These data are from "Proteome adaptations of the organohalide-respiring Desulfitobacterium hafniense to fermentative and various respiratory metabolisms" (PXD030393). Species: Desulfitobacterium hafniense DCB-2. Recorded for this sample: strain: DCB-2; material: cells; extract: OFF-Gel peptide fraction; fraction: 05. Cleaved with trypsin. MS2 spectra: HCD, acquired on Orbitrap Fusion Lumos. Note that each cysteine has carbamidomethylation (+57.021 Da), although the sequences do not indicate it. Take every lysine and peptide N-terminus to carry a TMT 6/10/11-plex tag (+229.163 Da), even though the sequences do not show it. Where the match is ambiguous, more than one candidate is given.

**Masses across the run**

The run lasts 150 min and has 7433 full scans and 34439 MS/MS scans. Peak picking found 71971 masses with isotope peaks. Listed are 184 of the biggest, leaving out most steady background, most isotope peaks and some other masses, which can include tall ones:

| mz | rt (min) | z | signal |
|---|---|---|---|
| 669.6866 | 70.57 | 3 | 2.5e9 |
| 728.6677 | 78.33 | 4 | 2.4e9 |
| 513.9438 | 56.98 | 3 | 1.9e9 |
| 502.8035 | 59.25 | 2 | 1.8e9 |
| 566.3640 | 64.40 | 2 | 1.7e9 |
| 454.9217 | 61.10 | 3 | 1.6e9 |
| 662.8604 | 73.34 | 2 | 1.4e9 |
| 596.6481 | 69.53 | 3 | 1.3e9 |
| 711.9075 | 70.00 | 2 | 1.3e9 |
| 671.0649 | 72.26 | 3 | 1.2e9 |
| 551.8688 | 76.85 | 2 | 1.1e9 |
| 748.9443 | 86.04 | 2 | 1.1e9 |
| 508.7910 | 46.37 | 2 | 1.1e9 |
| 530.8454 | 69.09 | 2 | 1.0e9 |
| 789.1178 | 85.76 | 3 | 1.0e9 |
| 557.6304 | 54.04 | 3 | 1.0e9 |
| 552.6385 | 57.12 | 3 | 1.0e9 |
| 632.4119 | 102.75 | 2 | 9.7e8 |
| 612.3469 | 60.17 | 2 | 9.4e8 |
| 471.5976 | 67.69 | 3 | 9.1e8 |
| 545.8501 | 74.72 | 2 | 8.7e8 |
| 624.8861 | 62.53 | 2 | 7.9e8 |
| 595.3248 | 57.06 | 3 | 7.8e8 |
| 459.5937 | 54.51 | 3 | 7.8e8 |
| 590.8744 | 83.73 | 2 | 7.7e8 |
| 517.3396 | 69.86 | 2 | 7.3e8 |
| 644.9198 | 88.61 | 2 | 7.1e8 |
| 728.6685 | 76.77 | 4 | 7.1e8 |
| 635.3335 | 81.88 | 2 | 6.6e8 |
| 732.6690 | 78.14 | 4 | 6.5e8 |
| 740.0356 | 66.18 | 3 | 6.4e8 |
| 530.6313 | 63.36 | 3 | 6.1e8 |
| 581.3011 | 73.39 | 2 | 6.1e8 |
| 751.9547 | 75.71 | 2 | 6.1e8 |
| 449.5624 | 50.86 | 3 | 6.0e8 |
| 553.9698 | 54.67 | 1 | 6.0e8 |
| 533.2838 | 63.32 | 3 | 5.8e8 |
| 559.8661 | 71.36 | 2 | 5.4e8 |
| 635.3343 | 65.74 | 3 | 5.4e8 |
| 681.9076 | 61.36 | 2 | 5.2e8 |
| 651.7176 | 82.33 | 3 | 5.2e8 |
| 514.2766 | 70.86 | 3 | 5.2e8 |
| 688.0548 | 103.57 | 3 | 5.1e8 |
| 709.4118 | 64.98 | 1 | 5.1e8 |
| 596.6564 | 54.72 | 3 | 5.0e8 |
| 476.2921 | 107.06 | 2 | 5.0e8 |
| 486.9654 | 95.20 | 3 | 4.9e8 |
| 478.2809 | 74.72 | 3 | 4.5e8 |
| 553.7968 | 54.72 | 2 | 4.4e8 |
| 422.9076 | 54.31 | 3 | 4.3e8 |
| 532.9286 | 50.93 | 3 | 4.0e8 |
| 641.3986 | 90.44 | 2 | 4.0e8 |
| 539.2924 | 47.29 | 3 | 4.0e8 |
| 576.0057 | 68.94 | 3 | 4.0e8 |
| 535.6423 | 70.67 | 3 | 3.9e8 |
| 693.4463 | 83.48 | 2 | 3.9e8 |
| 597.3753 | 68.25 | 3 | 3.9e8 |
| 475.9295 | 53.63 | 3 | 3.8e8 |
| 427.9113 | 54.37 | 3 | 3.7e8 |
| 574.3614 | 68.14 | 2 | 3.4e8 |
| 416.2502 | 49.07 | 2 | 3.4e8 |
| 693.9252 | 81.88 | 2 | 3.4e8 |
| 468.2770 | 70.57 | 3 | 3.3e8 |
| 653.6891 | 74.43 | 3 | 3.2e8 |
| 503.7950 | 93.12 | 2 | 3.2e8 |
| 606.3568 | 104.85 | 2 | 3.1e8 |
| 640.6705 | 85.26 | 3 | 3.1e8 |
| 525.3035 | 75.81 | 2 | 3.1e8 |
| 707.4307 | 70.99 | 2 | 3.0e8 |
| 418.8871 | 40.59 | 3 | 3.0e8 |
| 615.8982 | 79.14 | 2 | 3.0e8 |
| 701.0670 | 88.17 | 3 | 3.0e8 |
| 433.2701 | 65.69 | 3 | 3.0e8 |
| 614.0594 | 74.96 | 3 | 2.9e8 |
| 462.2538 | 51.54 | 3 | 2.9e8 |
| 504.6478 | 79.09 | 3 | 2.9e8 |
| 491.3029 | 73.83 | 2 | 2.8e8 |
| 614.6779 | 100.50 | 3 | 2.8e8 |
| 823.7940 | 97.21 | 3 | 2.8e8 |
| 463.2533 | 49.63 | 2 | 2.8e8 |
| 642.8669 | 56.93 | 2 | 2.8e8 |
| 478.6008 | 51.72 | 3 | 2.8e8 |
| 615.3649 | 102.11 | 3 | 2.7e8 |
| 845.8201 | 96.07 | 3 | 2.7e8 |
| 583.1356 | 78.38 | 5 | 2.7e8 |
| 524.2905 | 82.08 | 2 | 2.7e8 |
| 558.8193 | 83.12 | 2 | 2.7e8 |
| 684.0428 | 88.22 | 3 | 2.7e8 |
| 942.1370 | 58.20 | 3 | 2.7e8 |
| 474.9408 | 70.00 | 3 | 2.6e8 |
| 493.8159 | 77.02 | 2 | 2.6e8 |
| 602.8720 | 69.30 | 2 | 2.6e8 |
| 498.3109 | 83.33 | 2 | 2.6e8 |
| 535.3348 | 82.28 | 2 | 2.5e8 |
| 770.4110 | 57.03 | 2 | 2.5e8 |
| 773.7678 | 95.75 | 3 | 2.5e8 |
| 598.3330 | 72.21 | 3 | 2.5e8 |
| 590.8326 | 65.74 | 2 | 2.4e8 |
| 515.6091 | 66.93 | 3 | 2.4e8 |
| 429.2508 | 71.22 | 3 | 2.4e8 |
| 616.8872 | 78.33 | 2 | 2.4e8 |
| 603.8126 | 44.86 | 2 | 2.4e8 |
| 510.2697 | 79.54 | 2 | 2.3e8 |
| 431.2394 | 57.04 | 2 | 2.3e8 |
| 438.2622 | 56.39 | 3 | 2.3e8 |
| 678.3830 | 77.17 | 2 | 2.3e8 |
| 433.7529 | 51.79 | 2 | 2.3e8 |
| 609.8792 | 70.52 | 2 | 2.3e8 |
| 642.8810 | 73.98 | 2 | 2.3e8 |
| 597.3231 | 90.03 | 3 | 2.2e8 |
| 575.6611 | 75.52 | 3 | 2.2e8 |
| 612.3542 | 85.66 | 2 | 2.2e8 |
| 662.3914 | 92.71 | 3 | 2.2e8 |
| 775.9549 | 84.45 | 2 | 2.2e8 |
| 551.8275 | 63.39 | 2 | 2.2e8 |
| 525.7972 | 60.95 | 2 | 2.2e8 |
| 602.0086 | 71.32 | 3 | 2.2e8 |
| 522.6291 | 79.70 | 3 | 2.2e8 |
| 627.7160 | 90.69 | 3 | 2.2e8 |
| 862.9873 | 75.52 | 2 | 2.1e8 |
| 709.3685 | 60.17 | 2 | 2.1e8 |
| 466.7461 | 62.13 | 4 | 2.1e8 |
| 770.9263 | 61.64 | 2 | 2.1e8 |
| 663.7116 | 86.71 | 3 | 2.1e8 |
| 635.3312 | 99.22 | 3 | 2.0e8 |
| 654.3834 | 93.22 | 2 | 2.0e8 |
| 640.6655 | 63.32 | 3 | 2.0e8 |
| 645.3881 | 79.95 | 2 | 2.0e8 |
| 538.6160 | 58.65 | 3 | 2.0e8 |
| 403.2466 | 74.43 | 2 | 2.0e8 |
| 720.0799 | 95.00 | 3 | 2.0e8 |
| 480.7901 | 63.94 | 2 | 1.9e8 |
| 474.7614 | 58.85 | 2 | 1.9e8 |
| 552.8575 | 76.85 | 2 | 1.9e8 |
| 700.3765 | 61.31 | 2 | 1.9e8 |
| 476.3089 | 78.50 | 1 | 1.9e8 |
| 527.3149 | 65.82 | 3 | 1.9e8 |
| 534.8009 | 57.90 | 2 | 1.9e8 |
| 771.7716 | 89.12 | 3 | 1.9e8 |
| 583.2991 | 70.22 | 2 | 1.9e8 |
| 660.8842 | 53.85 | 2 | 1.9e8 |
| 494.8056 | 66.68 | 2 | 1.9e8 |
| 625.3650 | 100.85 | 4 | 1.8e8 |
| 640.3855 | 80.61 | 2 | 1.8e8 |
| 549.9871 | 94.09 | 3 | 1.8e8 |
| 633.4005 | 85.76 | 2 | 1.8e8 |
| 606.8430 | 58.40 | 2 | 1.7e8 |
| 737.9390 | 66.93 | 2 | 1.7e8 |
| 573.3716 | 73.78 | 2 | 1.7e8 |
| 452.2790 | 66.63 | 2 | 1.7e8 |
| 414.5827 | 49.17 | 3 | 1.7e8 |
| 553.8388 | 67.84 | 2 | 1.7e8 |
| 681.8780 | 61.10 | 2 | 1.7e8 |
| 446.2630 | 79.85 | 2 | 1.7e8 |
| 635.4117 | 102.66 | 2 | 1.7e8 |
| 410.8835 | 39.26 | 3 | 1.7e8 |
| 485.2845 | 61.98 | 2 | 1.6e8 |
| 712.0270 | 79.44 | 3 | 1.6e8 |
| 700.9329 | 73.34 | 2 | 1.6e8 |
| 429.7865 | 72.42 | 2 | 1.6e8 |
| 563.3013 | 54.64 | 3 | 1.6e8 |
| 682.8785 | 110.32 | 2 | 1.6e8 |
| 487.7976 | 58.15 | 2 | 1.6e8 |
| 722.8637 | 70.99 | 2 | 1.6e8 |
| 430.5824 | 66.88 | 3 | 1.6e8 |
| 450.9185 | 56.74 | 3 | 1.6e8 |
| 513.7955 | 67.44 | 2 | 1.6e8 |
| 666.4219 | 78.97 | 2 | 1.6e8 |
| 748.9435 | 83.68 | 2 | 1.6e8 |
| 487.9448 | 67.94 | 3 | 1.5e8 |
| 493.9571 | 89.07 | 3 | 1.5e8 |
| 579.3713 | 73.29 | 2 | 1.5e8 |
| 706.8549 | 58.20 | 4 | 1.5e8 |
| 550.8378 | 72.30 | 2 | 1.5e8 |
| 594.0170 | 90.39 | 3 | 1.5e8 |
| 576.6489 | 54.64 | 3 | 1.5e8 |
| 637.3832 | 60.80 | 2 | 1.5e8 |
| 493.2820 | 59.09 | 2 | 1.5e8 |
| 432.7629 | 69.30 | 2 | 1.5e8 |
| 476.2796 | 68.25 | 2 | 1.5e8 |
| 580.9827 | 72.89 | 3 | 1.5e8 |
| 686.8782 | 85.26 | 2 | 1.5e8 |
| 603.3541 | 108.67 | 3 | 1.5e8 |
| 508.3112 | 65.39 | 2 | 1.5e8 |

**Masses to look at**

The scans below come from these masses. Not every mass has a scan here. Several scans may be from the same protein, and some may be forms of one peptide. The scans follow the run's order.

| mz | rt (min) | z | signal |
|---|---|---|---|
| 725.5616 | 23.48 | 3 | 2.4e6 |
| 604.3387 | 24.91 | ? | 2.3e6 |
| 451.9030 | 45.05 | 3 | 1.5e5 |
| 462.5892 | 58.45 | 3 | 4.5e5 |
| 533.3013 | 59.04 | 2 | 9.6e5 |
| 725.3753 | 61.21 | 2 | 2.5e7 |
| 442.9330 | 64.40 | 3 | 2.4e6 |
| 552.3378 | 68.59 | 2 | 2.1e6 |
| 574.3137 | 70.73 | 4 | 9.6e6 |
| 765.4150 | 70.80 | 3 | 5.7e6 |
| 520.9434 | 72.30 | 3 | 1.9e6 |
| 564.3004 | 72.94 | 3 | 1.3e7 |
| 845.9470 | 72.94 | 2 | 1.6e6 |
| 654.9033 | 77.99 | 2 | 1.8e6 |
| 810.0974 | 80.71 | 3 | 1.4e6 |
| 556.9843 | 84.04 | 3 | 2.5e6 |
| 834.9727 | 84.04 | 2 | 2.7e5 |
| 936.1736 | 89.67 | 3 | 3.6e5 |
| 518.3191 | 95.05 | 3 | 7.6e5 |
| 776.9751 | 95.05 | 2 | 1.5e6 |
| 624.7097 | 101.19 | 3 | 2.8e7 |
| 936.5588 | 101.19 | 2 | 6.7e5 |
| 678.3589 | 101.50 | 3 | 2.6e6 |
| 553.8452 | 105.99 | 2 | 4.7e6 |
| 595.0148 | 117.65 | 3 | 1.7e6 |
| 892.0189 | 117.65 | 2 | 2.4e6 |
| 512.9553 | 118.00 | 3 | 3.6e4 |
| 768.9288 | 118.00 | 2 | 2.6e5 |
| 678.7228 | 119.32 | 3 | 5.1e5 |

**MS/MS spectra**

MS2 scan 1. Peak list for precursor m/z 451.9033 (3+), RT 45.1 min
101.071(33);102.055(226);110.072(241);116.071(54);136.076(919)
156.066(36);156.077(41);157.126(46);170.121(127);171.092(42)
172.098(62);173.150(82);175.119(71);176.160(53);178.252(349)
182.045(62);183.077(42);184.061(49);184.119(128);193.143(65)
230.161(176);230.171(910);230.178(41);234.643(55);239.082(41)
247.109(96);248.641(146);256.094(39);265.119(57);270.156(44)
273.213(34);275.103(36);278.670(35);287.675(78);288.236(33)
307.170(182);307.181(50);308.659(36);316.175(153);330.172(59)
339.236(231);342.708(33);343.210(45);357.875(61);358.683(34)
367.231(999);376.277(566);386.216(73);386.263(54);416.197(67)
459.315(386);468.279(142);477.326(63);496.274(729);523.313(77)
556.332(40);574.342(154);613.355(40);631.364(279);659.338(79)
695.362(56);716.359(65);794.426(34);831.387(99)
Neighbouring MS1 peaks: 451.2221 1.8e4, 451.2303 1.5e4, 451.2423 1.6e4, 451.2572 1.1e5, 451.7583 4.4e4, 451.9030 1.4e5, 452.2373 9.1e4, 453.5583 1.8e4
Fragment annotation: 367.23 -> b1 | 136.08 -> imm Y | 230.17 -> tag ion | 496.27 -> b2 | 376.28 -> y1 | 459.32 -> y2-64 | 631.36 -> y4-64 | 110.07 -> imm H | 339.24 -> a1 | 102.06 -> imm E | 574.34 -> y3-64 | 248.64 -> b2^2+ | 468.28 -> a2 | 184.12 -> b1^2+ | 831.39 -> b5 | 659.34 -> b3 | 523.31 -> y2 | 416.20 -> b5^2+ | 716.36 -> b4 | 330.17 -> b3^2+ | 695.36 -> y4 | 358.68 -> b4^2+ | 794.43 -> y5-64
Top hit: HEYGDM[Oxidation]K
P(correct): 99%
Alternative assignments: none
Protein: Uroporphyrinogen decarboxylase (URO-D) domain-containing protein (Dhaf_1833, B8FQI5)

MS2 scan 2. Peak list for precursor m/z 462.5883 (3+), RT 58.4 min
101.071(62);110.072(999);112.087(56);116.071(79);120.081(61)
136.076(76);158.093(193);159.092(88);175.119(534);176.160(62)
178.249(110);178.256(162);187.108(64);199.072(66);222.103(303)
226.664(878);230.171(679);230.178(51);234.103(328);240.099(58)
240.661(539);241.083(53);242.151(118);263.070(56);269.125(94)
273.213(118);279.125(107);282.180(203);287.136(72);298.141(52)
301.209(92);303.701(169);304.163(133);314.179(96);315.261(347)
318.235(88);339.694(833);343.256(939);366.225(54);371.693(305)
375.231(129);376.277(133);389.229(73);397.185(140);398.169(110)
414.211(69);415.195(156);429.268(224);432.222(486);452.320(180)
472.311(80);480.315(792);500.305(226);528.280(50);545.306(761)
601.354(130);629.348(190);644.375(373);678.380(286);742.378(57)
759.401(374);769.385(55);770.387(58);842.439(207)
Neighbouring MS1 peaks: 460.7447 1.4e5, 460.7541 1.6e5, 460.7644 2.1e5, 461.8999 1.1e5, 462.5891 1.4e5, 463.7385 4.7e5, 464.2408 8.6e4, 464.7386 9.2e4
Fragment annotation: 110.07 -> imm H | 343.26 -> b1 | 480.32 -> b2 | 545.31 -> y4 | 230.17 -> tag ion | 240.66 -> b2^2+ | 175.12 -> y1 | 432.22 -> y3 | 759.40 -> y6 | 644.38 -> y5 | 315.26 -> a1 | 371.69 -> b4^2+ | 678.38 -> b4-64 | 842.44 -> y7-64 | 158.09 -> y1-17 | 452.32 -> a2 | 415.20 -> y3-17 | 304.16 -> y2 | 242.15 -> int(IQ) | 314.18 -> b3^2+ | 287.14 -> y2-17 | 414.21 -> y3-18 | 101.07 -> imm Q | 742.38 -> b4 | 112.09 -> imm R-17 | 263.07 -> int(M[Oxidation]D) | 528.28 -> y4-17
Top hit: LHM[Oxidation]DVIQER
P(correct): 99%
Alternative assignments: none
Protein: Elongation factor 4 (lepA, B8FUP2)

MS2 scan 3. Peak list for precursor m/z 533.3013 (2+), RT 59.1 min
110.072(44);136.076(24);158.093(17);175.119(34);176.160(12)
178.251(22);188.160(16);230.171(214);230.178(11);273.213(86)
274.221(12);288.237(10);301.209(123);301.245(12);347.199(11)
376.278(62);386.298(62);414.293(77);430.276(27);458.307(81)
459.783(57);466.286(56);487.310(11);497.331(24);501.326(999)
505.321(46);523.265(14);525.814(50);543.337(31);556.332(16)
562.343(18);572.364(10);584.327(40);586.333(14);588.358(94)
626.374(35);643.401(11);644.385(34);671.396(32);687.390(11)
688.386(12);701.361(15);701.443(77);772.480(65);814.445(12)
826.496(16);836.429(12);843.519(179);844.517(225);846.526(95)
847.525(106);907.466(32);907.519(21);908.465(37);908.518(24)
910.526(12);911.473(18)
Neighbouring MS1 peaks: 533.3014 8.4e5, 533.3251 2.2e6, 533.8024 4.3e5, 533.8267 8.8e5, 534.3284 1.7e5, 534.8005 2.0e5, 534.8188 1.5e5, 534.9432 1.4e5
Fragment annotation: 230.17 -> tag ion | 301.21 -> b1 | 273.21 -> a1 | 414.29 -> b2 | 386.30 -> a2 | 175.12 -> y1 | 671.40 -> b4 | 543.34 -> b3 | 136.08 -> imm Y | 158.09 -> y1-17 | 523.27 -> y4 | 643.40 -> a4
Top hit: ALEQYGR
P(correct): 90%
Alternative assignments: none
Protein: Chaperone protein ClpB (clpB, B8FXB9)

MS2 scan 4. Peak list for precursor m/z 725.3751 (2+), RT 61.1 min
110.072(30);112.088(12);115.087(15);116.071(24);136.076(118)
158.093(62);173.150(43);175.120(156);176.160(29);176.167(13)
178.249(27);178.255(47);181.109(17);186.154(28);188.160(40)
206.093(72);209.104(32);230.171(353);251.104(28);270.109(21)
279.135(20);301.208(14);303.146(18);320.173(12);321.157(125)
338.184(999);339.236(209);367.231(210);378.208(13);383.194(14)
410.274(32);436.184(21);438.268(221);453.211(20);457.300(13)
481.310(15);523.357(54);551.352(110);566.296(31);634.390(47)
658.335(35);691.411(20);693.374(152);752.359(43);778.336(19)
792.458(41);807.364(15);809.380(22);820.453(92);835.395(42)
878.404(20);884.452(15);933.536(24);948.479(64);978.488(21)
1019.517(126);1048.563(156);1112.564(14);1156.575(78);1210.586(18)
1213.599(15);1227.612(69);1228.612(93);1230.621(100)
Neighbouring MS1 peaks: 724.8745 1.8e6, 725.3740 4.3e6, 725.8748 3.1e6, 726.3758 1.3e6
Fragment annotation: 338.18 -> y2 | 230.17 -> tag ion | 438.27 -> b2 | 367.23 -> b1 | 339.24 -> a1 | 175.12 -> y1 | 1048.56 -> b8-64 | 693.37 -> p-64^2+ | 1019.52 -> y9-64 | 321.16 -> y2-17 | 136.08 -> imm Y | 551.35 -> b3 | 820.45 -> b6-64 | 948.48 -> y8-64 | 158.09 -> y1-17 | 523.36 -> a3 | 634.39 -> b4-64 | 752.36 -> y6 | 835.40 -> y7-64 | 410.27 -> a2 | 566.30 -> y4 | 110.07 -> imm H | 933.54 -> b7-64 | 436.18 -> y3-17 | 453.21 -> y3 | 691.41 -> b5-64 | 884.45 -> b6 | 1112.56 -> b8 | 378.21 -> b5^2+ | 320.17 -> y2-18 | 112.09 -> imm R-17
Top hit: HALM[Oxidation]GEIDYR
P(correct): 99%
Alternative assignments: none
Protein: Hydantoinase/oxoprolinase (Dhaf_2734, B8FWE8)

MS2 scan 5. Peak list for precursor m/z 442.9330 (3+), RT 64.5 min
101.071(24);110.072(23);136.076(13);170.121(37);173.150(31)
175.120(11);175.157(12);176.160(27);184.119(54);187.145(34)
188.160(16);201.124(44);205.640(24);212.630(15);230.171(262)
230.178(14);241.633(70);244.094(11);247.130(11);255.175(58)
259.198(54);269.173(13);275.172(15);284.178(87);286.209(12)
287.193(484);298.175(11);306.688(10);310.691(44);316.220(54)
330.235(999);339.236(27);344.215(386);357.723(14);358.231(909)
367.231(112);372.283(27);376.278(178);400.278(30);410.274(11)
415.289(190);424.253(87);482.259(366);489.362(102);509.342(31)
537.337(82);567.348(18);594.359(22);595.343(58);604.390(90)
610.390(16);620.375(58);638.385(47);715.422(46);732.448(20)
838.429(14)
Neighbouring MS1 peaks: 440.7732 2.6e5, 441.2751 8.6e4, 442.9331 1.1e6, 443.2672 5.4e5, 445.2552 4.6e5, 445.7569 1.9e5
Fragment annotation: 482.26 -> b2 | 230.17 -> tag ion | 376.28 -> y1 | 367.23 -> b1 | 489.36 -> y2 | 604.39 -> y3 | 241.63 -> b2^2+ | 595.34 -> b3 | 184.12 -> b1^2+ | 715.42 -> y4-17 | 339.24 -> a1 | 101.07 -> imm Q | 110.07 -> imm H | 732.45 -> y4 | 567.35 -> a3 | 838.43 -> b5 | 357.72 -> y4-18^2+ | 298.18 -> b3^2+
Top hit: HDIQDLK
P(correct): 85%
Alternative assignments: HDLQDLK [10%]
These differ only by I and L, which have the same mass.
Protein: Transcriptional regulator, CdaR (Dhaf_2339, B8FTD6)

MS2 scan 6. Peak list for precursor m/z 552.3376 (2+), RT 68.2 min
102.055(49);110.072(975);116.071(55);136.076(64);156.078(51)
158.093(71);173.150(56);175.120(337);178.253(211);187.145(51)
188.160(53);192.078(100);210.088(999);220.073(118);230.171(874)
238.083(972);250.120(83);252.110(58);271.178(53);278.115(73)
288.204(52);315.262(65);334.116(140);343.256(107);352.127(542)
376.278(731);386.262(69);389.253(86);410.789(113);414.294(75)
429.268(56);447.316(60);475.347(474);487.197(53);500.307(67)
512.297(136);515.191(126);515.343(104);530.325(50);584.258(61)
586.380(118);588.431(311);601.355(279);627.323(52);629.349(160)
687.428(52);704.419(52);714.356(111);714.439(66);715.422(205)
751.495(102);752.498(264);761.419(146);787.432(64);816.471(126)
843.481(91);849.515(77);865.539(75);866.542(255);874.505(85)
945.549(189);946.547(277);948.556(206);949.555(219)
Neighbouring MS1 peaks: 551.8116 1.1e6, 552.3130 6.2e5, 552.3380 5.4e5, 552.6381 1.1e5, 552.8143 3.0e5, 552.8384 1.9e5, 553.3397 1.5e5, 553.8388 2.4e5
Fragment annotation: 230.17 -> tag ion | 175.12 -> y1 | 715.42 -> b5 | 761.42 -> y7 | 816.47 -> b6 | 586.38 -> b4 | 343.26 -> b1 | 515.34 -> b3 | 389.25 -> y3 | 414.29 -> b2 | 158.09 -> y1-17 | 315.26 -> a1 | 271.18 -> y2-17 | 288.20 -> y2 | 687.43 -> a5 | 102.06 -> imm E
Top hit: LATAETIR
P(correct): 90%
Alternative assignments: none
Protein: Histidinol-phosphatase (Dhaf_4086, B8FT79)

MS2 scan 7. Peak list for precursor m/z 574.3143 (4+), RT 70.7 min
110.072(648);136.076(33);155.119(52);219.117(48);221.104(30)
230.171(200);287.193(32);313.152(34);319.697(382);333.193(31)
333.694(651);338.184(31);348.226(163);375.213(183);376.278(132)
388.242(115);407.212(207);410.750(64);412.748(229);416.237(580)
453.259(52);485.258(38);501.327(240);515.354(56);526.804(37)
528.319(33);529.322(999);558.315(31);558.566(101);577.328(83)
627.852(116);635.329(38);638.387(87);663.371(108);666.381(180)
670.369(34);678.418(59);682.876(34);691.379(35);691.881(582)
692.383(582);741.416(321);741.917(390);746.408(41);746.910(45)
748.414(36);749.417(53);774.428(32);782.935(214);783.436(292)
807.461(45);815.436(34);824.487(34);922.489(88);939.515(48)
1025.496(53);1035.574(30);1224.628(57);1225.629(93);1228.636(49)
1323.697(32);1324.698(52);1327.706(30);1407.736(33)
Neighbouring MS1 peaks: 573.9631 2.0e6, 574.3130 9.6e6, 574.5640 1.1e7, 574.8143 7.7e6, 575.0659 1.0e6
Fragment annotation: 529.32 -> b3 | 333.69 -> b4^2+ | 110.07 -> imm H | 691.88 -> y10^2+ | 692.38 -> y10^2+ M+1 | 416.24 -> b2 | 741.92 -> y11^2+ M+1 | 741.42 -> y11^2+ | 501.33 -> a3 | 412.75 -> y4^2+ | 407.21 -> b5^2+ | 230.17 -> tag ion | 666.38 -> b4 | 348.23 -> y3^2+ | 376.28 -> y1 | 627.85 -> y8^2+ | 388.24 -> a2 | 663.37 -> y9^2+ | 922.49 -> y5-17 | 638.39 -> a4 | 577.33 -> y7^2+ | 678.42 -> y3-17 | 1224.63 -> b10-18 | 515.35 -> y2-17 | 749.42 -> b5-64 | 939.52 -> y5 | 807.46 -> y4-17 | 485.26 -> b7^2+ | 526.80 -> y6^2+ | 824.49 -> y4 | 682.88 -> y10-18^2+ | 136.08 -> imm Y | 287.19 -> b1 | 558.32 -> p-64^4+ | 1035.57 -> y6-17
Top hit: GELHM[Oxidation]VGATTLDEYRK
P(correct): 99%
Alternative assignments: none
Protein: Chaperone protein ClpB (clpB, B8FXB9)

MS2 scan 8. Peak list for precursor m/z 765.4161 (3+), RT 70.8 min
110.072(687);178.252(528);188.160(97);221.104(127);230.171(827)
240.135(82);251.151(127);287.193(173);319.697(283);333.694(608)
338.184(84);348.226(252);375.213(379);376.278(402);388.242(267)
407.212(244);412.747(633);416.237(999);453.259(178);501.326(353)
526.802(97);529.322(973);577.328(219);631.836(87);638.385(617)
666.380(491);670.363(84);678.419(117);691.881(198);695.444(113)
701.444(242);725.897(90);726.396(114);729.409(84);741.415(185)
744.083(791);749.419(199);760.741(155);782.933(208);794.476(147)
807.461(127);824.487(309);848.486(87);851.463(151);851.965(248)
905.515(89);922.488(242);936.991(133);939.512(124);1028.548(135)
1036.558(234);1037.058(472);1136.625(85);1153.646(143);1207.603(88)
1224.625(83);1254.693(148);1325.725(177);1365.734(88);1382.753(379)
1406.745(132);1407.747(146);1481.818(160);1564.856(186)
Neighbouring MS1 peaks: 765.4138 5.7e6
The same neutral mass as scan 7, at another charge and at about the same time. The peaks in common include that scan's y3^2+, y4, y4^2+, y5, y6^2+, y7^2+, y10^2+ and y11^2+.
Fragment annotation: 416.24 -> b2 | 529.32 -> b3 | 230.17 -> tag ion | 744.08 -> p-64^3+ | 110.07 -> imm H | 412.75 -> y4^2+ | 638.39 -> a4 | 333.69 -> b4^2+ | 666.38 -> b4 | 376.28 -> y1 | 1382.75 -> y10 | 501.33 -> a3 | 824.49 -> y4 | 388.24 -> a2 | 348.23 -> y3^2+ | 407.21 -> b5^2+ | 922.49 -> y5-17 | 577.33 -> y7^2+ | 749.42 -> b5-64 | 691.88 -> y10^2+ | 1564.86 -> y12-64 | 741.42 -> y11^2+ | 1325.73 -> y9 | 287.19 -> b1 | 1481.82 -> y11 | 1254.69 -> y8 | 1407.75 -> b12-64 M+1 | 1153.65 -> y7 | 1406.75 -> b12-64 | 807.46 -> y4-17 | 251.15 -> int(LH) | 939.51 -> y5 | 678.42 -> y3-17 | 695.44 -> y3 | 526.80 -> y6^2+ | 1365.73 -> y10-17 | 848.49 -> b6-64 | 1136.63 -> y7-17 | 1224.63 -> b10-18
Top hit: GELHM[Oxidation]VGATTLDEYRK
P(correct): 99%
Alternative assignments: none
Protein: Chaperone protein ClpB (clpB, B8FXB9)

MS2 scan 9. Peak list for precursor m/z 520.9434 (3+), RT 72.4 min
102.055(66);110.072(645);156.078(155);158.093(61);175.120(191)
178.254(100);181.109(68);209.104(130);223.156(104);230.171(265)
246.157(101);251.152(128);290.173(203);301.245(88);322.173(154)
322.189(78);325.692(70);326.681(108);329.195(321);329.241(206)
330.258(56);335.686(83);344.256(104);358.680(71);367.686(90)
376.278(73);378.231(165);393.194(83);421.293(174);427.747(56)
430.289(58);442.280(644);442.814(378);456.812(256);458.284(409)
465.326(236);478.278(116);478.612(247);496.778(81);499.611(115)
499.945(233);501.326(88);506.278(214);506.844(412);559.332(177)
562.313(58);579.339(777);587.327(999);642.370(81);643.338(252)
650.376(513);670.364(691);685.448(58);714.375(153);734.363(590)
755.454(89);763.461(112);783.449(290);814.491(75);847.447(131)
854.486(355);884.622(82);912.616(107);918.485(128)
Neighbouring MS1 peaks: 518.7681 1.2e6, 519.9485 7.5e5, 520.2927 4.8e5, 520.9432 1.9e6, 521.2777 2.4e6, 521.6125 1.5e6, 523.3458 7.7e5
Fragment annotation: 587.33 -> b3 | 579.34 -> y5-64 | 670.36 -> b4-64 | 110.07 -> imm H | 442.28 -> y4-64 | 734.36 -> b4 | 650.38 -> y6-64 | 458.28 -> b2 | 854.49 -> b6-64 | 329.20 -> y3-64 | 783.45 -> b5-64 | 230.17 -> tag ion | 643.34 -> y5 | 506.28 -> y4 | 329.24 -> b1 | 290.17 -> y5-64^2+ | 175.12 -> y1 | 559.33 -> a3 | 322.17 -> y5^2+ | 714.38 -> y6 | 847.45 -> b5 | 918.49 -> b6 | 499.61 -> p-64^3+ | 763.46 -> y7-64 | 246.16 -> y2 | 301.25 -> a1 | 393.19 -> y3 | 322.19 -> int(IAH) | 102.06 -> imm E | 158.09 -> y1-17 | 430.29 -> a2
Top hit: VEEM[Oxidation]IAHLM[Oxidation]AR
P(correct): 99%
Alternative assignments: none
Protein: Primosome, DnaD subunit (Dhaf_2786, B8FX91)

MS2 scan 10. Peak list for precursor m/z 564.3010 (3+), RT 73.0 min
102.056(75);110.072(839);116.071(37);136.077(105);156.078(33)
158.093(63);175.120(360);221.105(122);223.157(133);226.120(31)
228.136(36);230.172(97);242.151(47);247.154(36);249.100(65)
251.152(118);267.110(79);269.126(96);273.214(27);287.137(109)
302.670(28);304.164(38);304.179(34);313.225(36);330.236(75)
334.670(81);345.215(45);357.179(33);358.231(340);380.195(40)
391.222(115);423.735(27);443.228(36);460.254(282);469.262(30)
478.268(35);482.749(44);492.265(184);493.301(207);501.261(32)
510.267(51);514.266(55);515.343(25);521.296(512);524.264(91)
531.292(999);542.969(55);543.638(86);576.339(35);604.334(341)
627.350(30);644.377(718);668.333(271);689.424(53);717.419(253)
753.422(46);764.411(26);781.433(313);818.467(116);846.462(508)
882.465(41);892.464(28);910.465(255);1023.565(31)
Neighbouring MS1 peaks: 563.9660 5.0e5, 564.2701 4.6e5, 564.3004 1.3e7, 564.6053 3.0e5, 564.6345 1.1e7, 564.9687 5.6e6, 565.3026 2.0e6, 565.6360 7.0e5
Fragment annotation: 531.29 -> y5 | 110.07 -> imm H | 644.38 -> y6 | 521.30 -> b2 | 846.46 -> b5-64 | 175.12 -> y1 | 604.33 -> b3-64 | 358.23 -> b1 | 781.43 -> y7 | 460.25 -> y4 | 668.33 -> b3 | 910.47 -> b5 | 717.42 -> b4-64 | 493.30 -> a2 | 223.16 -> int(HL-28) | 251.15 -> int(HL) | 391.22 -> y7^2+ | 287.14 -> y2-17 | 136.08 -> imm Y | 230.17 -> tag ion | 524.26 -> b6^2+ | 267.11 -> int(EH) | 330.24 -> a1 | 102.06 -> imm E | 249.10 -> int(EH-18) | 158.09 -> y1-17 | 514.27 -> y5-17 | 542.97 -> p-64^3+ | 242.15 -> int(LAG) | 882.47 -> a5 | 380.20 -> int(LEH) | 304.16 -> y2 | 443.23 -> y4-17 | 228.14 -> int(AGV) | 357.18 -> int(AGVE) | 1023.57 -> y9 | 627.35 -> y6-17 | 892.46 -> y8-18 | 764.41 -> y7-17
Top hit: QYM[Oxidation]LEHLAGVER
P(correct): 99%
Alternative assignments: none
Protein: GntR domain protein (Dhaf_3405, B8FPJ1)

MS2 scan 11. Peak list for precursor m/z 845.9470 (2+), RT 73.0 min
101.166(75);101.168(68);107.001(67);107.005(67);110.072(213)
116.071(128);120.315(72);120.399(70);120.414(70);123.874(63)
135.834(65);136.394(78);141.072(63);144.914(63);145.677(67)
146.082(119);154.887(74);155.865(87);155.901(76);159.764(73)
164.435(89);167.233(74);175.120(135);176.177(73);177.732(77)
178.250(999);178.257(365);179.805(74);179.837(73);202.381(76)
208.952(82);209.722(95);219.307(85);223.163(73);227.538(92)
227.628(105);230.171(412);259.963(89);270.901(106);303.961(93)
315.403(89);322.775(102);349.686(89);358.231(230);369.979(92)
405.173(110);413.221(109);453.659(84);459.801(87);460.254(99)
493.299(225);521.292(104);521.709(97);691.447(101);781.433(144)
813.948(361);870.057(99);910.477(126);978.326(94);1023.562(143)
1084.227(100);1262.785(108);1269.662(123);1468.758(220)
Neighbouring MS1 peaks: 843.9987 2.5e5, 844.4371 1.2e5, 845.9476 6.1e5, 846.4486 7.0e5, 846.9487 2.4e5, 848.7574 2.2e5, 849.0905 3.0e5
The same neutral mass as scan 10, at another charge and at about the same time. The peaks in common include that scan's b1, b2, y1, y4, y7 and y9.
Fragment annotation: 230.17 -> tag ion | 813.95 -> p-64^2+ | 358.23 -> b1 | 493.30 -> a2 | 110.07 -> imm H | 781.43 -> y7 | 1023.56 -> y9 | 175.12 -> y1 | 910.48 -> y8 | 1269.66 -> y11-64 | 521.29 -> b2 | 460.25 -> y4
Top hit: QYM[Oxidation]LEHLAGVER
P(correct): 99%
Alternative assignments: none
Protein: GntR domain protein (Dhaf_3405, B8FPJ1)

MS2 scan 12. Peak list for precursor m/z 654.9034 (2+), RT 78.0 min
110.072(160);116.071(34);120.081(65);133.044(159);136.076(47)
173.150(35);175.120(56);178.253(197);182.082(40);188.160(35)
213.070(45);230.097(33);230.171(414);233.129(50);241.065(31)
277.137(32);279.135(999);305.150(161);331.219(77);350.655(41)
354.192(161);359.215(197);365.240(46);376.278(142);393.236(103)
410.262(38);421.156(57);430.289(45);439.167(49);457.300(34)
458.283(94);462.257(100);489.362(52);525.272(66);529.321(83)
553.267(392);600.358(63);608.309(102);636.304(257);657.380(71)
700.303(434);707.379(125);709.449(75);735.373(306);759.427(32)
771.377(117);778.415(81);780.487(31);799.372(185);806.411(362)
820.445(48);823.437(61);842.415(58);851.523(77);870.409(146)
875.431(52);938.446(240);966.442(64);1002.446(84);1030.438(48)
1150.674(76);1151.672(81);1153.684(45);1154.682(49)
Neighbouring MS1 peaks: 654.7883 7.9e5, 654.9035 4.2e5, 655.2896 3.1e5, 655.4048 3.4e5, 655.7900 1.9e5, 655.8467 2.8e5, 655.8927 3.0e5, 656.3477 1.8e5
Fragment annotation: 230.17 -> tag ion | 359.22 -> b1 | 376.28 -> y1 | 458.28 -> b2 | 529.32 -> b3 | 851.52 -> y6 | 331.22 -> a1 | 709.45 -> y4 | 657.38 -> b5 | 600.36 -> b4 | 489.36 -> y2 | 820.45 -> b6 | 136.08 -> imm Y | 430.29 -> a2 | 780.49 -> y5
Top hit: EVAAGYLK
P(correct): 90%
Alternative assignments: none
Protein: Hydrogenase expression/formation protein HypD (Dhaf_3634, B8FQW4)

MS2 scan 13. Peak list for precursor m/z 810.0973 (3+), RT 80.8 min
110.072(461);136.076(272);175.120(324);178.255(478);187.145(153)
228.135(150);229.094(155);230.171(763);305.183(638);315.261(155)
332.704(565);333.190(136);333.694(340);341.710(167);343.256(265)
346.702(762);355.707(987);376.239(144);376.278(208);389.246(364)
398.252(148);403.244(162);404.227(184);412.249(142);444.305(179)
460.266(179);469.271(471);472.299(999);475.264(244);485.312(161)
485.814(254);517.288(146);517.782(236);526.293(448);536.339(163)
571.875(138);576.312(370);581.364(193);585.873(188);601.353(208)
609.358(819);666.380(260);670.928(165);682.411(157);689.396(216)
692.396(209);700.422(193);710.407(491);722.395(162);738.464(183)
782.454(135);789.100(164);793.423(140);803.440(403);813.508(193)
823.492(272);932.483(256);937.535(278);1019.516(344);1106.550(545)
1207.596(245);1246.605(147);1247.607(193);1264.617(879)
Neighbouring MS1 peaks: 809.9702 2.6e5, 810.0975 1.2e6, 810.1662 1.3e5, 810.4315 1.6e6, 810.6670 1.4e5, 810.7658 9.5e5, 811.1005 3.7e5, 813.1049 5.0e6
Fragment annotation: 472.30 -> b2 | 355.71 -> b4^2+ | 1264.62 -> y13 | 609.36 -> b3 | 230.17 -> tag ion | 346.70 -> b4-18^2+ | 305.18 -> b3^2+ | 1106.55 -> y11 | 710.41 -> b4 | 469.27 -> b6^2+ | 110.07 -> imm H | 526.29 -> b7^2+ | 803.44 -> y8 | 576.31 -> y6 | 1019.52 -> y10 | 175.12 -> y1 | 937.54 -> b6 | 823.49 -> b5 | 343.26 -> b1 | 932.48 -> y9 | 1207.60 -> y12 | 475.26 -> y5 | 517.78 -> b7-17^2+ | 689.40 -> y7 | 692.40 -> b4-18 | 1247.61 -> y13-18 M+1 | 581.36 -> a3 | 404.23 -> y4 | 460.27 -> b6-18^2+ | 444.31 -> a2 | 403.24 -> b5-18^2+ | 682.41 -> a4 | 315.26 -> a1 | 229.09 -> int(NN) | 228.14 -> int(IN) | 1246.61 -> y13-18 | 517.29 -> b7-18^2+ | 412.25 -> b5^2+ | 333.19 -> y3
Top hit: LEHTINNLGTSSENLTAAASR
P(correct): 75%
Alternative assignments: something else [25%]

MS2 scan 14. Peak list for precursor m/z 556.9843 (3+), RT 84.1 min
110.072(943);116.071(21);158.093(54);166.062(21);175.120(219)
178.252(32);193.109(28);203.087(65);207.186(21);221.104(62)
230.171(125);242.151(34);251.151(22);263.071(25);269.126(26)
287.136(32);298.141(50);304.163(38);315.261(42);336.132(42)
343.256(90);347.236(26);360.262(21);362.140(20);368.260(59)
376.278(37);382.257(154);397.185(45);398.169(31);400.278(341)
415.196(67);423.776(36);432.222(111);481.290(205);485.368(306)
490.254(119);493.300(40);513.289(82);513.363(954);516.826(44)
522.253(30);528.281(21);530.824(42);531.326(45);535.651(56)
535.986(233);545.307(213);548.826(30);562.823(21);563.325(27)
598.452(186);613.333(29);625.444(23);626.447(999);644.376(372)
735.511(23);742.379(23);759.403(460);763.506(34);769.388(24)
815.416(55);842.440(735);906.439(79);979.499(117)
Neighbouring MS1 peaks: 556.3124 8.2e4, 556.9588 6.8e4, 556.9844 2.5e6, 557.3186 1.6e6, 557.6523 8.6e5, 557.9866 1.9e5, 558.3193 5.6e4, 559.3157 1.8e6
Relative to scan 2, this peptide measures about 283.19 Da heavier. Shared peaks include that scan's b1, y1, y2, y3, y4, y5 and y6. Moved by the same mass, divided by the ion's charge: scan 2's b2 to 763.51 (b5 here), b2^2+ to 382.26 (b5^2+ here), b4^2+ to 513.29 (b7^2+ here).
Fragment annotation: 626.45 -> b4 | 513.36 -> b3 | 110.07 -> imm H | 842.44 -> y7-64 | 759.40 -> y6 | 644.38 -> y5 | 400.28 -> b2 | 485.37 -> a3 | 175.12 -> y1 | 545.31 -> y4 | 598.45 -> a4 | 382.26 -> b5^2+ | 230.17 -> tag ion | 490.25 -> y8-64^2+ | 979.50 -> y8-64 | 432.22 -> y3 | 343.26 -> b1 | 513.29 -> b7^2+ | 906.44 -> y7 | 415.20 -> y3-17 | 535.65 -> p-64^3+ | 158.09 -> y1-17 | 315.26 -> a1 | 304.16 -> y2 | 242.15 -> int(IQ) | 763.51 -> b5 | 287.14 -> y2-17 | 522.25 -> y8^2+ | 563.33 -> b8^2+ M+1 | 263.07 -> int(M[Oxidation]D) | 742.38 -> y6-17 | 735.51 -> a5 | 251.15 -> int(LH) | 562.82 -> b8^2+ | 528.28 -> y4-17 | 362.14 -> int(M[Oxidation]DV)
Top hit: LGLLHM[Oxidation]DVIQER
P(correct): 99%
Alternative assignments: none
Protein: Elongation factor 4 (lepA, B8FUP2)

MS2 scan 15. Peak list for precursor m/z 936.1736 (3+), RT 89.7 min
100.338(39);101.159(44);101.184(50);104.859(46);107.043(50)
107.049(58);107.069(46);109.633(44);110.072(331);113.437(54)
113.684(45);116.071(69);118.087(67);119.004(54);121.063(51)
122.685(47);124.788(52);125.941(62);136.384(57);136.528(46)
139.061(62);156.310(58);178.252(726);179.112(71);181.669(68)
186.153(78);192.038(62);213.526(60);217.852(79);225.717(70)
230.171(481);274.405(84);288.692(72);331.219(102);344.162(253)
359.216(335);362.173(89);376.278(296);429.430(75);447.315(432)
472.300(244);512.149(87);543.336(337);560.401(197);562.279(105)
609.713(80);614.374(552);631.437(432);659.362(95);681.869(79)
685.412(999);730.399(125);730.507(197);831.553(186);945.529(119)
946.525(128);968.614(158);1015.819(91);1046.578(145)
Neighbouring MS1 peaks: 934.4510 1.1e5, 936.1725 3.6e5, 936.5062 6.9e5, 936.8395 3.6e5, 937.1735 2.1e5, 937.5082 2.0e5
Fragment annotation: 685.41 -> b5 | 614.37 -> b4 | 230.17 -> tag ion | 447.32 -> y2 | 631.44 -> y4 | 543.34 -> b3 | 359.22 -> b1 | 110.07 -> imm H | 376.28 -> y1 | 344.16 -> int(PYT-18) | 472.30 -> b2 | 730.51 -> y5 | 560.40 -> y3 | 831.55 -> y6 | 968.61 -> y7 | 1046.58 -> b8 | 946.53 -> b7 M+1 | 945.53 -> b7 | 331.22 -> a1 | 362.17 -> int(PYT)
Top hit: ELAAAPYTVM[Oxidation]EVCGTHTVAIAK
P(correct): 99%
Alternative assignments: none
Protein: Hydrogenase expression/formation protein HypD (Dhaf_3634, B8FQW4)

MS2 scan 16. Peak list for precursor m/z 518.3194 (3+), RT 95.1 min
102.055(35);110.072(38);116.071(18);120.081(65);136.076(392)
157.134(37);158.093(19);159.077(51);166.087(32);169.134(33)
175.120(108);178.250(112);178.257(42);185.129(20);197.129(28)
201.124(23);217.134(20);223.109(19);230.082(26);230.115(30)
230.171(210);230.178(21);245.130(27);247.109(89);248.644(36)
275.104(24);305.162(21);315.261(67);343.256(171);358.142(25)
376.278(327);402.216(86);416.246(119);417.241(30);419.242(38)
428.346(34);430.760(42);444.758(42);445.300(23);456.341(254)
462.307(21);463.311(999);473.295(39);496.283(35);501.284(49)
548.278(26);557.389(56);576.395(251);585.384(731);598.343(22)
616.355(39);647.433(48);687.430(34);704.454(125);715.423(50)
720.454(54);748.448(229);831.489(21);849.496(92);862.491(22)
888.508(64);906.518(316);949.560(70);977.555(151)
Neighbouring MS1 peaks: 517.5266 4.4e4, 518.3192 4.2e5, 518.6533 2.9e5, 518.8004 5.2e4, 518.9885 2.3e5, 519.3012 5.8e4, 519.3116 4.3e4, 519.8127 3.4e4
Fragment annotation: 463.31 -> y2 | 585.38 -> b3 | 136.08 -> imm Y | 376.28 -> y1 | 906.52 -> b6 | 456.34 -> b2 | 576.40 -> y3 | 748.45 -> b4 | 230.17 -> tag ion | 343.26 -> b1 | 977.56 -> b7 | 704.45 -> y5 | 849.50 -> b5 | 949.56 -> a7 | 315.26 -> a1 | 888.51 -> b6-18 | 557.39 -> a3 | 720.45 -> a4 | 159.08 -> int(TG) | 647.43 -> y4 | 157.13 -> int(AL-28) | 102.06 -> imm E | 687.43 -> y5-17 | 428.35 -> a2 | 230.12 -> int(TGA) | 445.30 -> y2-18 | 201.12 -> int(LS) | 831.49 -> b5-18 | 185.13 -> int(AL)
Top hit: LIEYTGALSK
P(correct): 99%
Alternative assignments: none
Protein: Elongation factor 4 (lepA, B8FUP2)

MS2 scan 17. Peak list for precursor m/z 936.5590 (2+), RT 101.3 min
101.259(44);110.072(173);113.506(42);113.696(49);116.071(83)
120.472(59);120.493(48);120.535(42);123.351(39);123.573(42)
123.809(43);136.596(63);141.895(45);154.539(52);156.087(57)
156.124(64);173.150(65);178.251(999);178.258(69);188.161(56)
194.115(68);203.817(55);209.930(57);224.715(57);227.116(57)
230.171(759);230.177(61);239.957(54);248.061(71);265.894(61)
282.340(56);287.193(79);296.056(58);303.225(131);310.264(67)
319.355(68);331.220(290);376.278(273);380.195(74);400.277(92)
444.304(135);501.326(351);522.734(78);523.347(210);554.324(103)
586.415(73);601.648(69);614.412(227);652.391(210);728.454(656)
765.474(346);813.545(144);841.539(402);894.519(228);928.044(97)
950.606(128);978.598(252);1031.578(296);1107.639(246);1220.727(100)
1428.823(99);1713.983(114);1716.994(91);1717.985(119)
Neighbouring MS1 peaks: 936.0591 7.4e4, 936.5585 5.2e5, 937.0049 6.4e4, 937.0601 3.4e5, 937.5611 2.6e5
Fragment annotation: 230.17 -> tag ion | 728.45 -> b5 | 841.54 -> b6 | 501.33 -> b3 | 765.47 -> y4 | 1031.58 -> y6 | 331.22 -> b1 | 376.28 -> y1 | 978.60 -> b7 | 1107.64 -> b8 | 894.52 -> y5 | 614.41 -> b4 | 523.35 -> y2 | 652.39 -> y3 | 110.07 -> imm H | 813.55 -> a6 | 444.30 -> b2 | 303.23 -> a1 | 950.61 -> a7 | 554.32 -> b8^2+ | 1220.73 -> b9 | 1428.82 -> y10 | 928.04 -> p-17^2+ | 380.20 -> int(LHE) | 586.42 -> a4
Top hit: TIGLNLHELEFK
P(correct): 99%
Alternative assignments: none
Protein: Hydantoinase/oxoprolinase (Dhaf_2734, B8FWE8)

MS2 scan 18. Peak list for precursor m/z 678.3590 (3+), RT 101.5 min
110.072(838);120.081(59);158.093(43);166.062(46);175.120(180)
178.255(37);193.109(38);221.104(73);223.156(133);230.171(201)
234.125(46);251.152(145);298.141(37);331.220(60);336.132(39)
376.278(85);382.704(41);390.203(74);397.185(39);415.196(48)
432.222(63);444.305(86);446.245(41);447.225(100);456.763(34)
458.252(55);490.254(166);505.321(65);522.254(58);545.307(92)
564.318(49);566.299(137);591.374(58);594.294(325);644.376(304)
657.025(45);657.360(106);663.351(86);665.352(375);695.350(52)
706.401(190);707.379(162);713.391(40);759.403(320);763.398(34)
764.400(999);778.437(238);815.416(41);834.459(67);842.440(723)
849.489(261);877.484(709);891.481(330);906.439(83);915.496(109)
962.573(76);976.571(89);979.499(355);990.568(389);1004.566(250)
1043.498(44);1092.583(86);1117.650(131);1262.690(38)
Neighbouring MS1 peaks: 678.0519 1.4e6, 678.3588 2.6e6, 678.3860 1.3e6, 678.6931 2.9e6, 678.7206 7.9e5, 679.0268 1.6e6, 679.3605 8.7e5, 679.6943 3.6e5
Against scan 14, the neutral mass is about 364.12 Da heavier. Shared peaks include scan 14's y1, y3, y4, y5, y6, y7 and y8^2+. Moved by the same mass, divided by the ion's charge: that scan's b1 to 707.38 (b4 here), b2 to 764.40 (b5 here), b3 to 877.48 (b6 here), b4 to 990.57 (b7 here), b5^2+ to 564.32 (b8^2+ here).
Fragment annotation: 764.40 -> b5 | 110.07 -> imm H | 842.44 -> y7-64 | 877.48 -> b6 | 990.57 -> b7 | 979.50 -> y8-64 | 594.29 -> b3 | 759.40 -> y6 | 644.38 -> y5 | 849.49 -> a6 | 230.17 -> tag ion | 175.12 -> y1 | 490.25 -> y8-64^2+ | 707.38 -> b4 | 251.15 -> int(LH) | 566.30 -> a3 | 223.16 -> int(LH-28) | 657.36 -> p-64^3+ M+1 | 447.23 -> b2 | 545.31 -> y4 | 1092.58 -> y9-64 | 906.44 -> y7 | 962.57 -> a7 | 390.20 -> b1 | 432.22 -> y3 | 120.08 -> imm F | 522.25 -> y8^2+ | 695.35 -> b10^2+ | 564.32 -> b8^2+ | 415.20 -> y3-17 | 657.03 -> p-64^3+ | 1043.50 -> y8 | 158.09 -> y1-17 | 1262.69 -> y11-64
Top hit: CGFLGLLHM[Oxidation]DVIQER
P(correct): 99%
Alternative assignments: none
Protein: Elongation factor 4 (lepA, B8FUP2)

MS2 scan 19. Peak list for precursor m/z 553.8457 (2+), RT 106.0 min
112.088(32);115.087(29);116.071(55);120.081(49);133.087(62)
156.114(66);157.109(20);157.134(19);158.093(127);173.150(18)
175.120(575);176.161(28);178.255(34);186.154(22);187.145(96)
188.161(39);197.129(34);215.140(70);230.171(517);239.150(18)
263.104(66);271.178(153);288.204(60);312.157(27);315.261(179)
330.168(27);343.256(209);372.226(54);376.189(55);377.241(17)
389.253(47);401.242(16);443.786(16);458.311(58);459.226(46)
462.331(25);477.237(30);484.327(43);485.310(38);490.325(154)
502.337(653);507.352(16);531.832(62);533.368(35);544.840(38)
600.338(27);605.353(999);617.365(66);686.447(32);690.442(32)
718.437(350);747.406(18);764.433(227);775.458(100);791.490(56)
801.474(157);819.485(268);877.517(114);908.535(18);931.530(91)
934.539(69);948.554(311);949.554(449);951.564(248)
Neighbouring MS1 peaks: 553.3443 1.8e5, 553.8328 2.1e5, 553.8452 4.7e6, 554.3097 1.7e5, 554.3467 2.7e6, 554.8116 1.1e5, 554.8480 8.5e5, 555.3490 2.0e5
Fragment annotation: 605.35 -> b3 | 502.34 -> y4 | 175.12 -> y1 | 230.17 -> tag ion | 718.44 -> b4 | 819.49 -> b5 | 764.43 -> y6 | 343.26 -> b1 | 315.26 -> a1 | 801.47 -> b5-18 | 490.33 -> b2 | 271.18 -> y2-17 | 158.09 -> y1-17 | 187.15 -> int(LT-28) | 215.14 -> int(LT) | 263.10 -> int(FD) | 617.37 -> y5 | 288.20 -> y2 | 791.49 -> a5 | 376.19 -> int(FDL) | 372.23 -> y3-17 | 120.08 -> imm F | 389.25 -> y3 | 484.33 -> y4-18 | 544.84 -> p-18^2+ | 485.31 -> y4-17 | 197.13 -> int(LT-18) | 690.44 -> a4 | 112.09 -> imm R-17 | 477.24 -> int(FDLT) | 330.17 -> int(DLT) | 312.16 -> int(DLT-18) | 600.34 -> y5-17 | 462.33 -> a2 | 157.11 -> y1-18 | 747.41 -> y6-17
Top hit: IFDLTLR
P(correct): 99%
Alternative assignments: none
Protein: 4-hydroxy-2-oxovalerate aldolase (Dhaf_1245, B8G187)

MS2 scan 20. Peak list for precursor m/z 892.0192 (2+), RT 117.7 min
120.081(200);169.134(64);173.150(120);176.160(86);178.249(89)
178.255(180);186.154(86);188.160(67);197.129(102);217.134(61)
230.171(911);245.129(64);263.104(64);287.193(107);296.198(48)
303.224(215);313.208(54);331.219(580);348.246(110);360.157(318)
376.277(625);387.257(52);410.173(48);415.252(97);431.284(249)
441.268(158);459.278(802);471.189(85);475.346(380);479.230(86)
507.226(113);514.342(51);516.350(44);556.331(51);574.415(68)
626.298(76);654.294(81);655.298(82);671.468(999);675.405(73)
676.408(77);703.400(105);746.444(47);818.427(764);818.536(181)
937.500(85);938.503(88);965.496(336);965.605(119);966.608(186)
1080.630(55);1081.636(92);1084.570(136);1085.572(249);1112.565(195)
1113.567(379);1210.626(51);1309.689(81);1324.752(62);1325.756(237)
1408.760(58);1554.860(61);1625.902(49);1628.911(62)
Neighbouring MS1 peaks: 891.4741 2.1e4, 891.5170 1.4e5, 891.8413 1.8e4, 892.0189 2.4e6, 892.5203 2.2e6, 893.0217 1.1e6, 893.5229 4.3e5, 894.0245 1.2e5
Fragment annotation: 671.47 -> y4 | 230.17 -> tag ion | 459.28 -> b2 | 818.43 -> b5 | 376.28 -> y1 | 331.22 -> b1 | 475.35 -> y2 | 965.50 -> b6 | 360.16 -> int(PFD) | 431.28 -> a2 | 303.22 -> a1 | 120.08 -> imm F | 1112.57 -> b7 | 818.54 -> y5 | 441.27 -> b2-18 | 1084.57 -> a7 | 965.61 -> y6 | 507.23 -> int(PFDF) | 703.40 -> b4 | 197.13 -> int(PV) | 938.50 -> a6 M+1 | 937.50 -> a6 | 654.29 -> int(PFDFF) | 675.41 -> a4 | 574.42 -> y3 | 263.10 -> int(FD) | 245.13 -> int(PF) | 169.13 -> int(PV-28) | 1324.75 -> y9 | 217.13 -> int(PF-28) | 1080.63 -> y7 | 556.33 -> b3 | 296.20 -> int(PVV) | 410.17 -> int(FDF)
Top hit: TQPFDFFPVVK
P(correct): 99%
Alternative assignments: none
Protein: Hydantoinase/oxoprolinase (Dhaf_2734, B8FWE8)

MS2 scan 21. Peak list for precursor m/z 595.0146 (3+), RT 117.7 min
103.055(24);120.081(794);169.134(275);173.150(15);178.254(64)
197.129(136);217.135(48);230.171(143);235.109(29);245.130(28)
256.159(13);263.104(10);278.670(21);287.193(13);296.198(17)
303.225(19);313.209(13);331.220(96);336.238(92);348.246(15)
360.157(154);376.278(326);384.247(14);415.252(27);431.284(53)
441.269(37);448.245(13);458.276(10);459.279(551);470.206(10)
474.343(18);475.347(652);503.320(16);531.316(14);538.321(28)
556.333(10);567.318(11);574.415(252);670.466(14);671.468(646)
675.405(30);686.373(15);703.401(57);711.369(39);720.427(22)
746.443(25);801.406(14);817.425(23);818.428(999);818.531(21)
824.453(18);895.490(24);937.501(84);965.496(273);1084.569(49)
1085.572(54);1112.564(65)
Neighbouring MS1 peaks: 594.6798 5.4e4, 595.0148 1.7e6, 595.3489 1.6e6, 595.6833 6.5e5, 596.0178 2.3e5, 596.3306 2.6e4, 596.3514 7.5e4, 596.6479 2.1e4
Same neutral mass as scan 20, at another charge and at about the same time. Shared peaks include scan 20's b5, b6, b7, y1, y2, y3, y4 and y5.
Fragment annotation: 818.43 -> b5 | 120.08 -> imm F | 475.35 -> y2 | 671.47 -> y4 | 459.28 -> b2 | 376.28 -> y1 | 169.13 -> int(PV-28) | 965.50 -> b6 | 574.42 -> y3 | 360.16 -> int(PFD) | 230.17 -> tag ion | 197.13 -> int(PV) | 331.22 -> b1 | 336.24 -> y4^2+ | 937.50 -> a6 | 1112.56 -> b7 | 703.40 -> b4 | 1085.57 -> a7 M+1 | 431.28 -> a2 | 1084.57 -> a7 | 217.14 -> int(PF-28) | 441.27 -> b2-18 | 675.41 -> a4 | 235.11 -> int(FD-28) | 245.13 -> int(PF) | 538.32 -> b3-18 | 818.53 -> y5 | 303.23 -> a1 | 296.20 -> int(PVV) | 686.37 -> b4-17 | 801.41 -> b5-17 | 556.33 -> b3 | 263.10 -> int(FD)
Top hit: TQPFDFFPVVK
P(correct): 99%
Alternative assignments: none
Protein: Hydantoinase/oxoprolinase (Dhaf_2734, B8FWE8)

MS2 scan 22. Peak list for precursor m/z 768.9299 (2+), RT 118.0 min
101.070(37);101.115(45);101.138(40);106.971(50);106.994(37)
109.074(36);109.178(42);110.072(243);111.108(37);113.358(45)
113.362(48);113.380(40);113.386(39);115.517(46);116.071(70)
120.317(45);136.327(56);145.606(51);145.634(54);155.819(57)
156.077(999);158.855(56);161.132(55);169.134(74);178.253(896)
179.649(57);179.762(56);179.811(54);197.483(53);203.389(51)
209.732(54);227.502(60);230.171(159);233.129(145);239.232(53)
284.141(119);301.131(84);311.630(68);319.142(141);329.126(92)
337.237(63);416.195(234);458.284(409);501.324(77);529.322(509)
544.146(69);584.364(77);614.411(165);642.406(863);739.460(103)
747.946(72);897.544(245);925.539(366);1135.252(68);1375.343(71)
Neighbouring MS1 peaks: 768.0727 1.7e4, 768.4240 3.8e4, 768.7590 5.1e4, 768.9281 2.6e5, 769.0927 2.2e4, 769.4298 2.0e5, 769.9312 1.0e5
Fragment annotation: 156.08 -> y1 | 642.41 -> b4 | 529.32 -> b3 | 458.28 -> b2 | 925.54 -> b6 | 897.54 -> a6 | 110.07 -> imm H | 416.20 -> y3 | 614.41 -> a4 | 230.17 -> tag ion | 319.14 -> y2 | 284.14 -> int(PW) | 739.46 -> b5 | 301.13 -> y2-18 | 501.32 -> a3
Top hit: LDALPWPVPYH
P(correct): 99%
Alternative assignments: none
Protein: Hydantoinase/oxoprolinase (Dhaf_2734, B8FWE8)

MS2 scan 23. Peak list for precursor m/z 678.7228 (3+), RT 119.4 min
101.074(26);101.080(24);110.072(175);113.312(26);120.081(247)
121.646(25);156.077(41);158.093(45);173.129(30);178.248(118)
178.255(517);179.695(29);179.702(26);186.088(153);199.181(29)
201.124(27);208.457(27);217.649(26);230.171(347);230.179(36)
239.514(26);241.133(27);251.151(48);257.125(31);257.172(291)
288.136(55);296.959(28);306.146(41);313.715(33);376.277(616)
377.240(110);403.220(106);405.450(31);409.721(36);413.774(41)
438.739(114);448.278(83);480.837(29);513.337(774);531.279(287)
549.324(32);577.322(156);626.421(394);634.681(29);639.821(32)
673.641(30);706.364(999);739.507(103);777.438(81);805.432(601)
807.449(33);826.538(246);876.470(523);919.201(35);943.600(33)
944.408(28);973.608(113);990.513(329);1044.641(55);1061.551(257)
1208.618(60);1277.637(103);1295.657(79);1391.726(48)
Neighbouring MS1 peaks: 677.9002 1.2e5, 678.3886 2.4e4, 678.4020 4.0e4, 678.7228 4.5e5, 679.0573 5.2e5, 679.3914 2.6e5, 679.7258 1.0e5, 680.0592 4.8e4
Fragment annotation: 706.36 -> b4 | 513.34 -> y2 | 376.28 -> y1 | 805.43 -> b5 | 876.47 -> b6 | 626.42 -> y3 | 230.17 -> tag ion | 990.51 -> b7 | 257.17 -> y2^2+ | 1061.55 -> b8 | 120.08 -> imm F | 826.54 -> y5 | 110.07 -> imm H | 577.32 -> b3 | 186.09 -> int(AN) | 973.61 -> y6 | 377.24 -> b1 | 1277.64 -> b10-18 | 739.51 -> y4 | 448.28 -> b2 | 777.44 -> a5 | 1295.66 -> b10 | 1208.62 -> b9 | 288.14 -> int(AFS-18) | 1044.64 -> y7 | 251.15 -> int(LH) | 158.09 -> int(AN-28) | 306.15 -> int(AFS) | 413.77 -> y5^2+ | 313.72 -> y3^2+ | 549.32 -> a3 | 257.13 -> int(ANA) | 173.13 -> int(SL-28) | 201.12 -> int(SL)
Top hit: FAEEVANAFSLLHK
P(correct): 99%
Alternative assignments: none
Protein: Hydantoinase/oxoprolinase (Dhaf_2734, B8FWE8)

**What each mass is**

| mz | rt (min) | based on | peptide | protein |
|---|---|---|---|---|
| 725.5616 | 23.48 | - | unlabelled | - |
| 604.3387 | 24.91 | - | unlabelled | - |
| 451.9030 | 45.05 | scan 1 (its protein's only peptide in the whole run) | HEYGDM[Oxidation]K | Uroporphyrinogen decarboxylase (URO-D) domain-containing protein (B8FQI5) (rests on one peptide) |
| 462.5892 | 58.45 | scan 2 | LHM[Oxidation]DVIQER | lepA |
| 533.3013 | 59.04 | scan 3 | ALEQYGR | clpB |
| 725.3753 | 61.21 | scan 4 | HALM[Oxidation]GEIDYR | Hydantoinase/oxoprolinase (B8FWE8) |
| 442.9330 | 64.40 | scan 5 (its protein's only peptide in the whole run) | HDIQDLK | Transcriptional regulator, CdaR (B8FTD6) (rests on one peptide) |
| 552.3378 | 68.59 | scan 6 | LATAETIR | Histidinol-phosphatase (B8FT79) |
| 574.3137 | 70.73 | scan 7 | GELHM[Oxidation]VGATTLDEYRK | clpB |
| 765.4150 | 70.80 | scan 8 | GELHM[Oxidation]VGATTLDEYRK | clpB |
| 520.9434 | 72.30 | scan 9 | VEEM[Oxidation]IAHLM[Oxidation]AR | Primosome, DnaD subunit (B8FX91) |
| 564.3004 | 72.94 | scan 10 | QYM[Oxidation]LEHLAGVER | GntR domain protein (B8FPJ1) |
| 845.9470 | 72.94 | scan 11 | QYM[Oxidation]LEHLAGVER | GntR domain protein (B8FPJ1) |
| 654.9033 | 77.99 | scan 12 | EVAAGYLK | Hydrogenase expression/formation protein HypD (B8FQW4) |
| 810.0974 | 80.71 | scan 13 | LEHTINNLGTSSENLTAAASR (uncertain) | - |
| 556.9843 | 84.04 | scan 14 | LGLLHM[Oxidation]DVIQER | lepA |
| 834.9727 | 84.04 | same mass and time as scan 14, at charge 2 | LGLLHM[Oxidation]DVIQER | lepA |
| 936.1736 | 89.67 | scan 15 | ELAAAPYTVM[Oxidation]EVCGTHTVAIAK | Hydrogenase expression/formation protein HypD (B8FQW4) |
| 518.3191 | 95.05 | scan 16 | LIEYTGALSK | lepA |
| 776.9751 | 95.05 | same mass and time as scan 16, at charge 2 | LIEYTGALSK | lepA |
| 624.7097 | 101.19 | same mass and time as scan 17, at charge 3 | TIGLNLHELEFK | Hydantoinase/oxoprolinase (B8FWE8) |
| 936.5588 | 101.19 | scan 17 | TIGLNLHELEFK | Hydantoinase/oxoprolinase (B8FWE8) |
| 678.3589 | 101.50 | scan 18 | CGFLGLLHM[Oxidation]DVIQER | lepA |
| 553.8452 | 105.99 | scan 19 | IFDLTLR | Dhaf_1245 |
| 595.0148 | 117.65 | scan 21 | TQPFDFFPVVK | Hydantoinase/oxoprolinase (B8FWE8) |
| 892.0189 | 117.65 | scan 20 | TQPFDFFPVVK | Hydantoinase/oxoprolinase (B8FWE8) |
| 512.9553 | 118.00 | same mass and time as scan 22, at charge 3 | LDALPWPVPYH | Hydantoinase/oxoprolinase (B8FWE8) |
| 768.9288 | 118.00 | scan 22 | LDALPWPVPYH | Hydantoinase/oxoprolinase (B8FWE8) |
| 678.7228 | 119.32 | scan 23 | FAEEVANAFSLLHK | Hydantoinase/oxoprolinase (B8FWE8) |

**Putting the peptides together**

- Scans 2, 14, 16 and 18: 4 peptides of Elongation factor 4 (lepA, B8FUP2). These scans cover residues 28-37 and 344-358 of its 601 residues.
- Scans 3, 7 and 8: 2 peptides of Chaperone protein ClpB (clpB, B8FXB9). These scans cover residues 163-169 and 308-323 of its 864 residues.
- Scans 4, 17, 20, 21, 22 and 23: 5 peptides of Hydantoinase/oxoprolinase (Dhaf_2734, B8FWE8). These scans cover residues 89-108, 384-397 and 512-534 of its 559 residues.
- Scans 12 and 15: 2 peptides of Hydrogenase expression/formation protein HypD (Dhaf_3634, B8FQW4). These scans cover residues 14-21 and 25-46 of its 367 residues.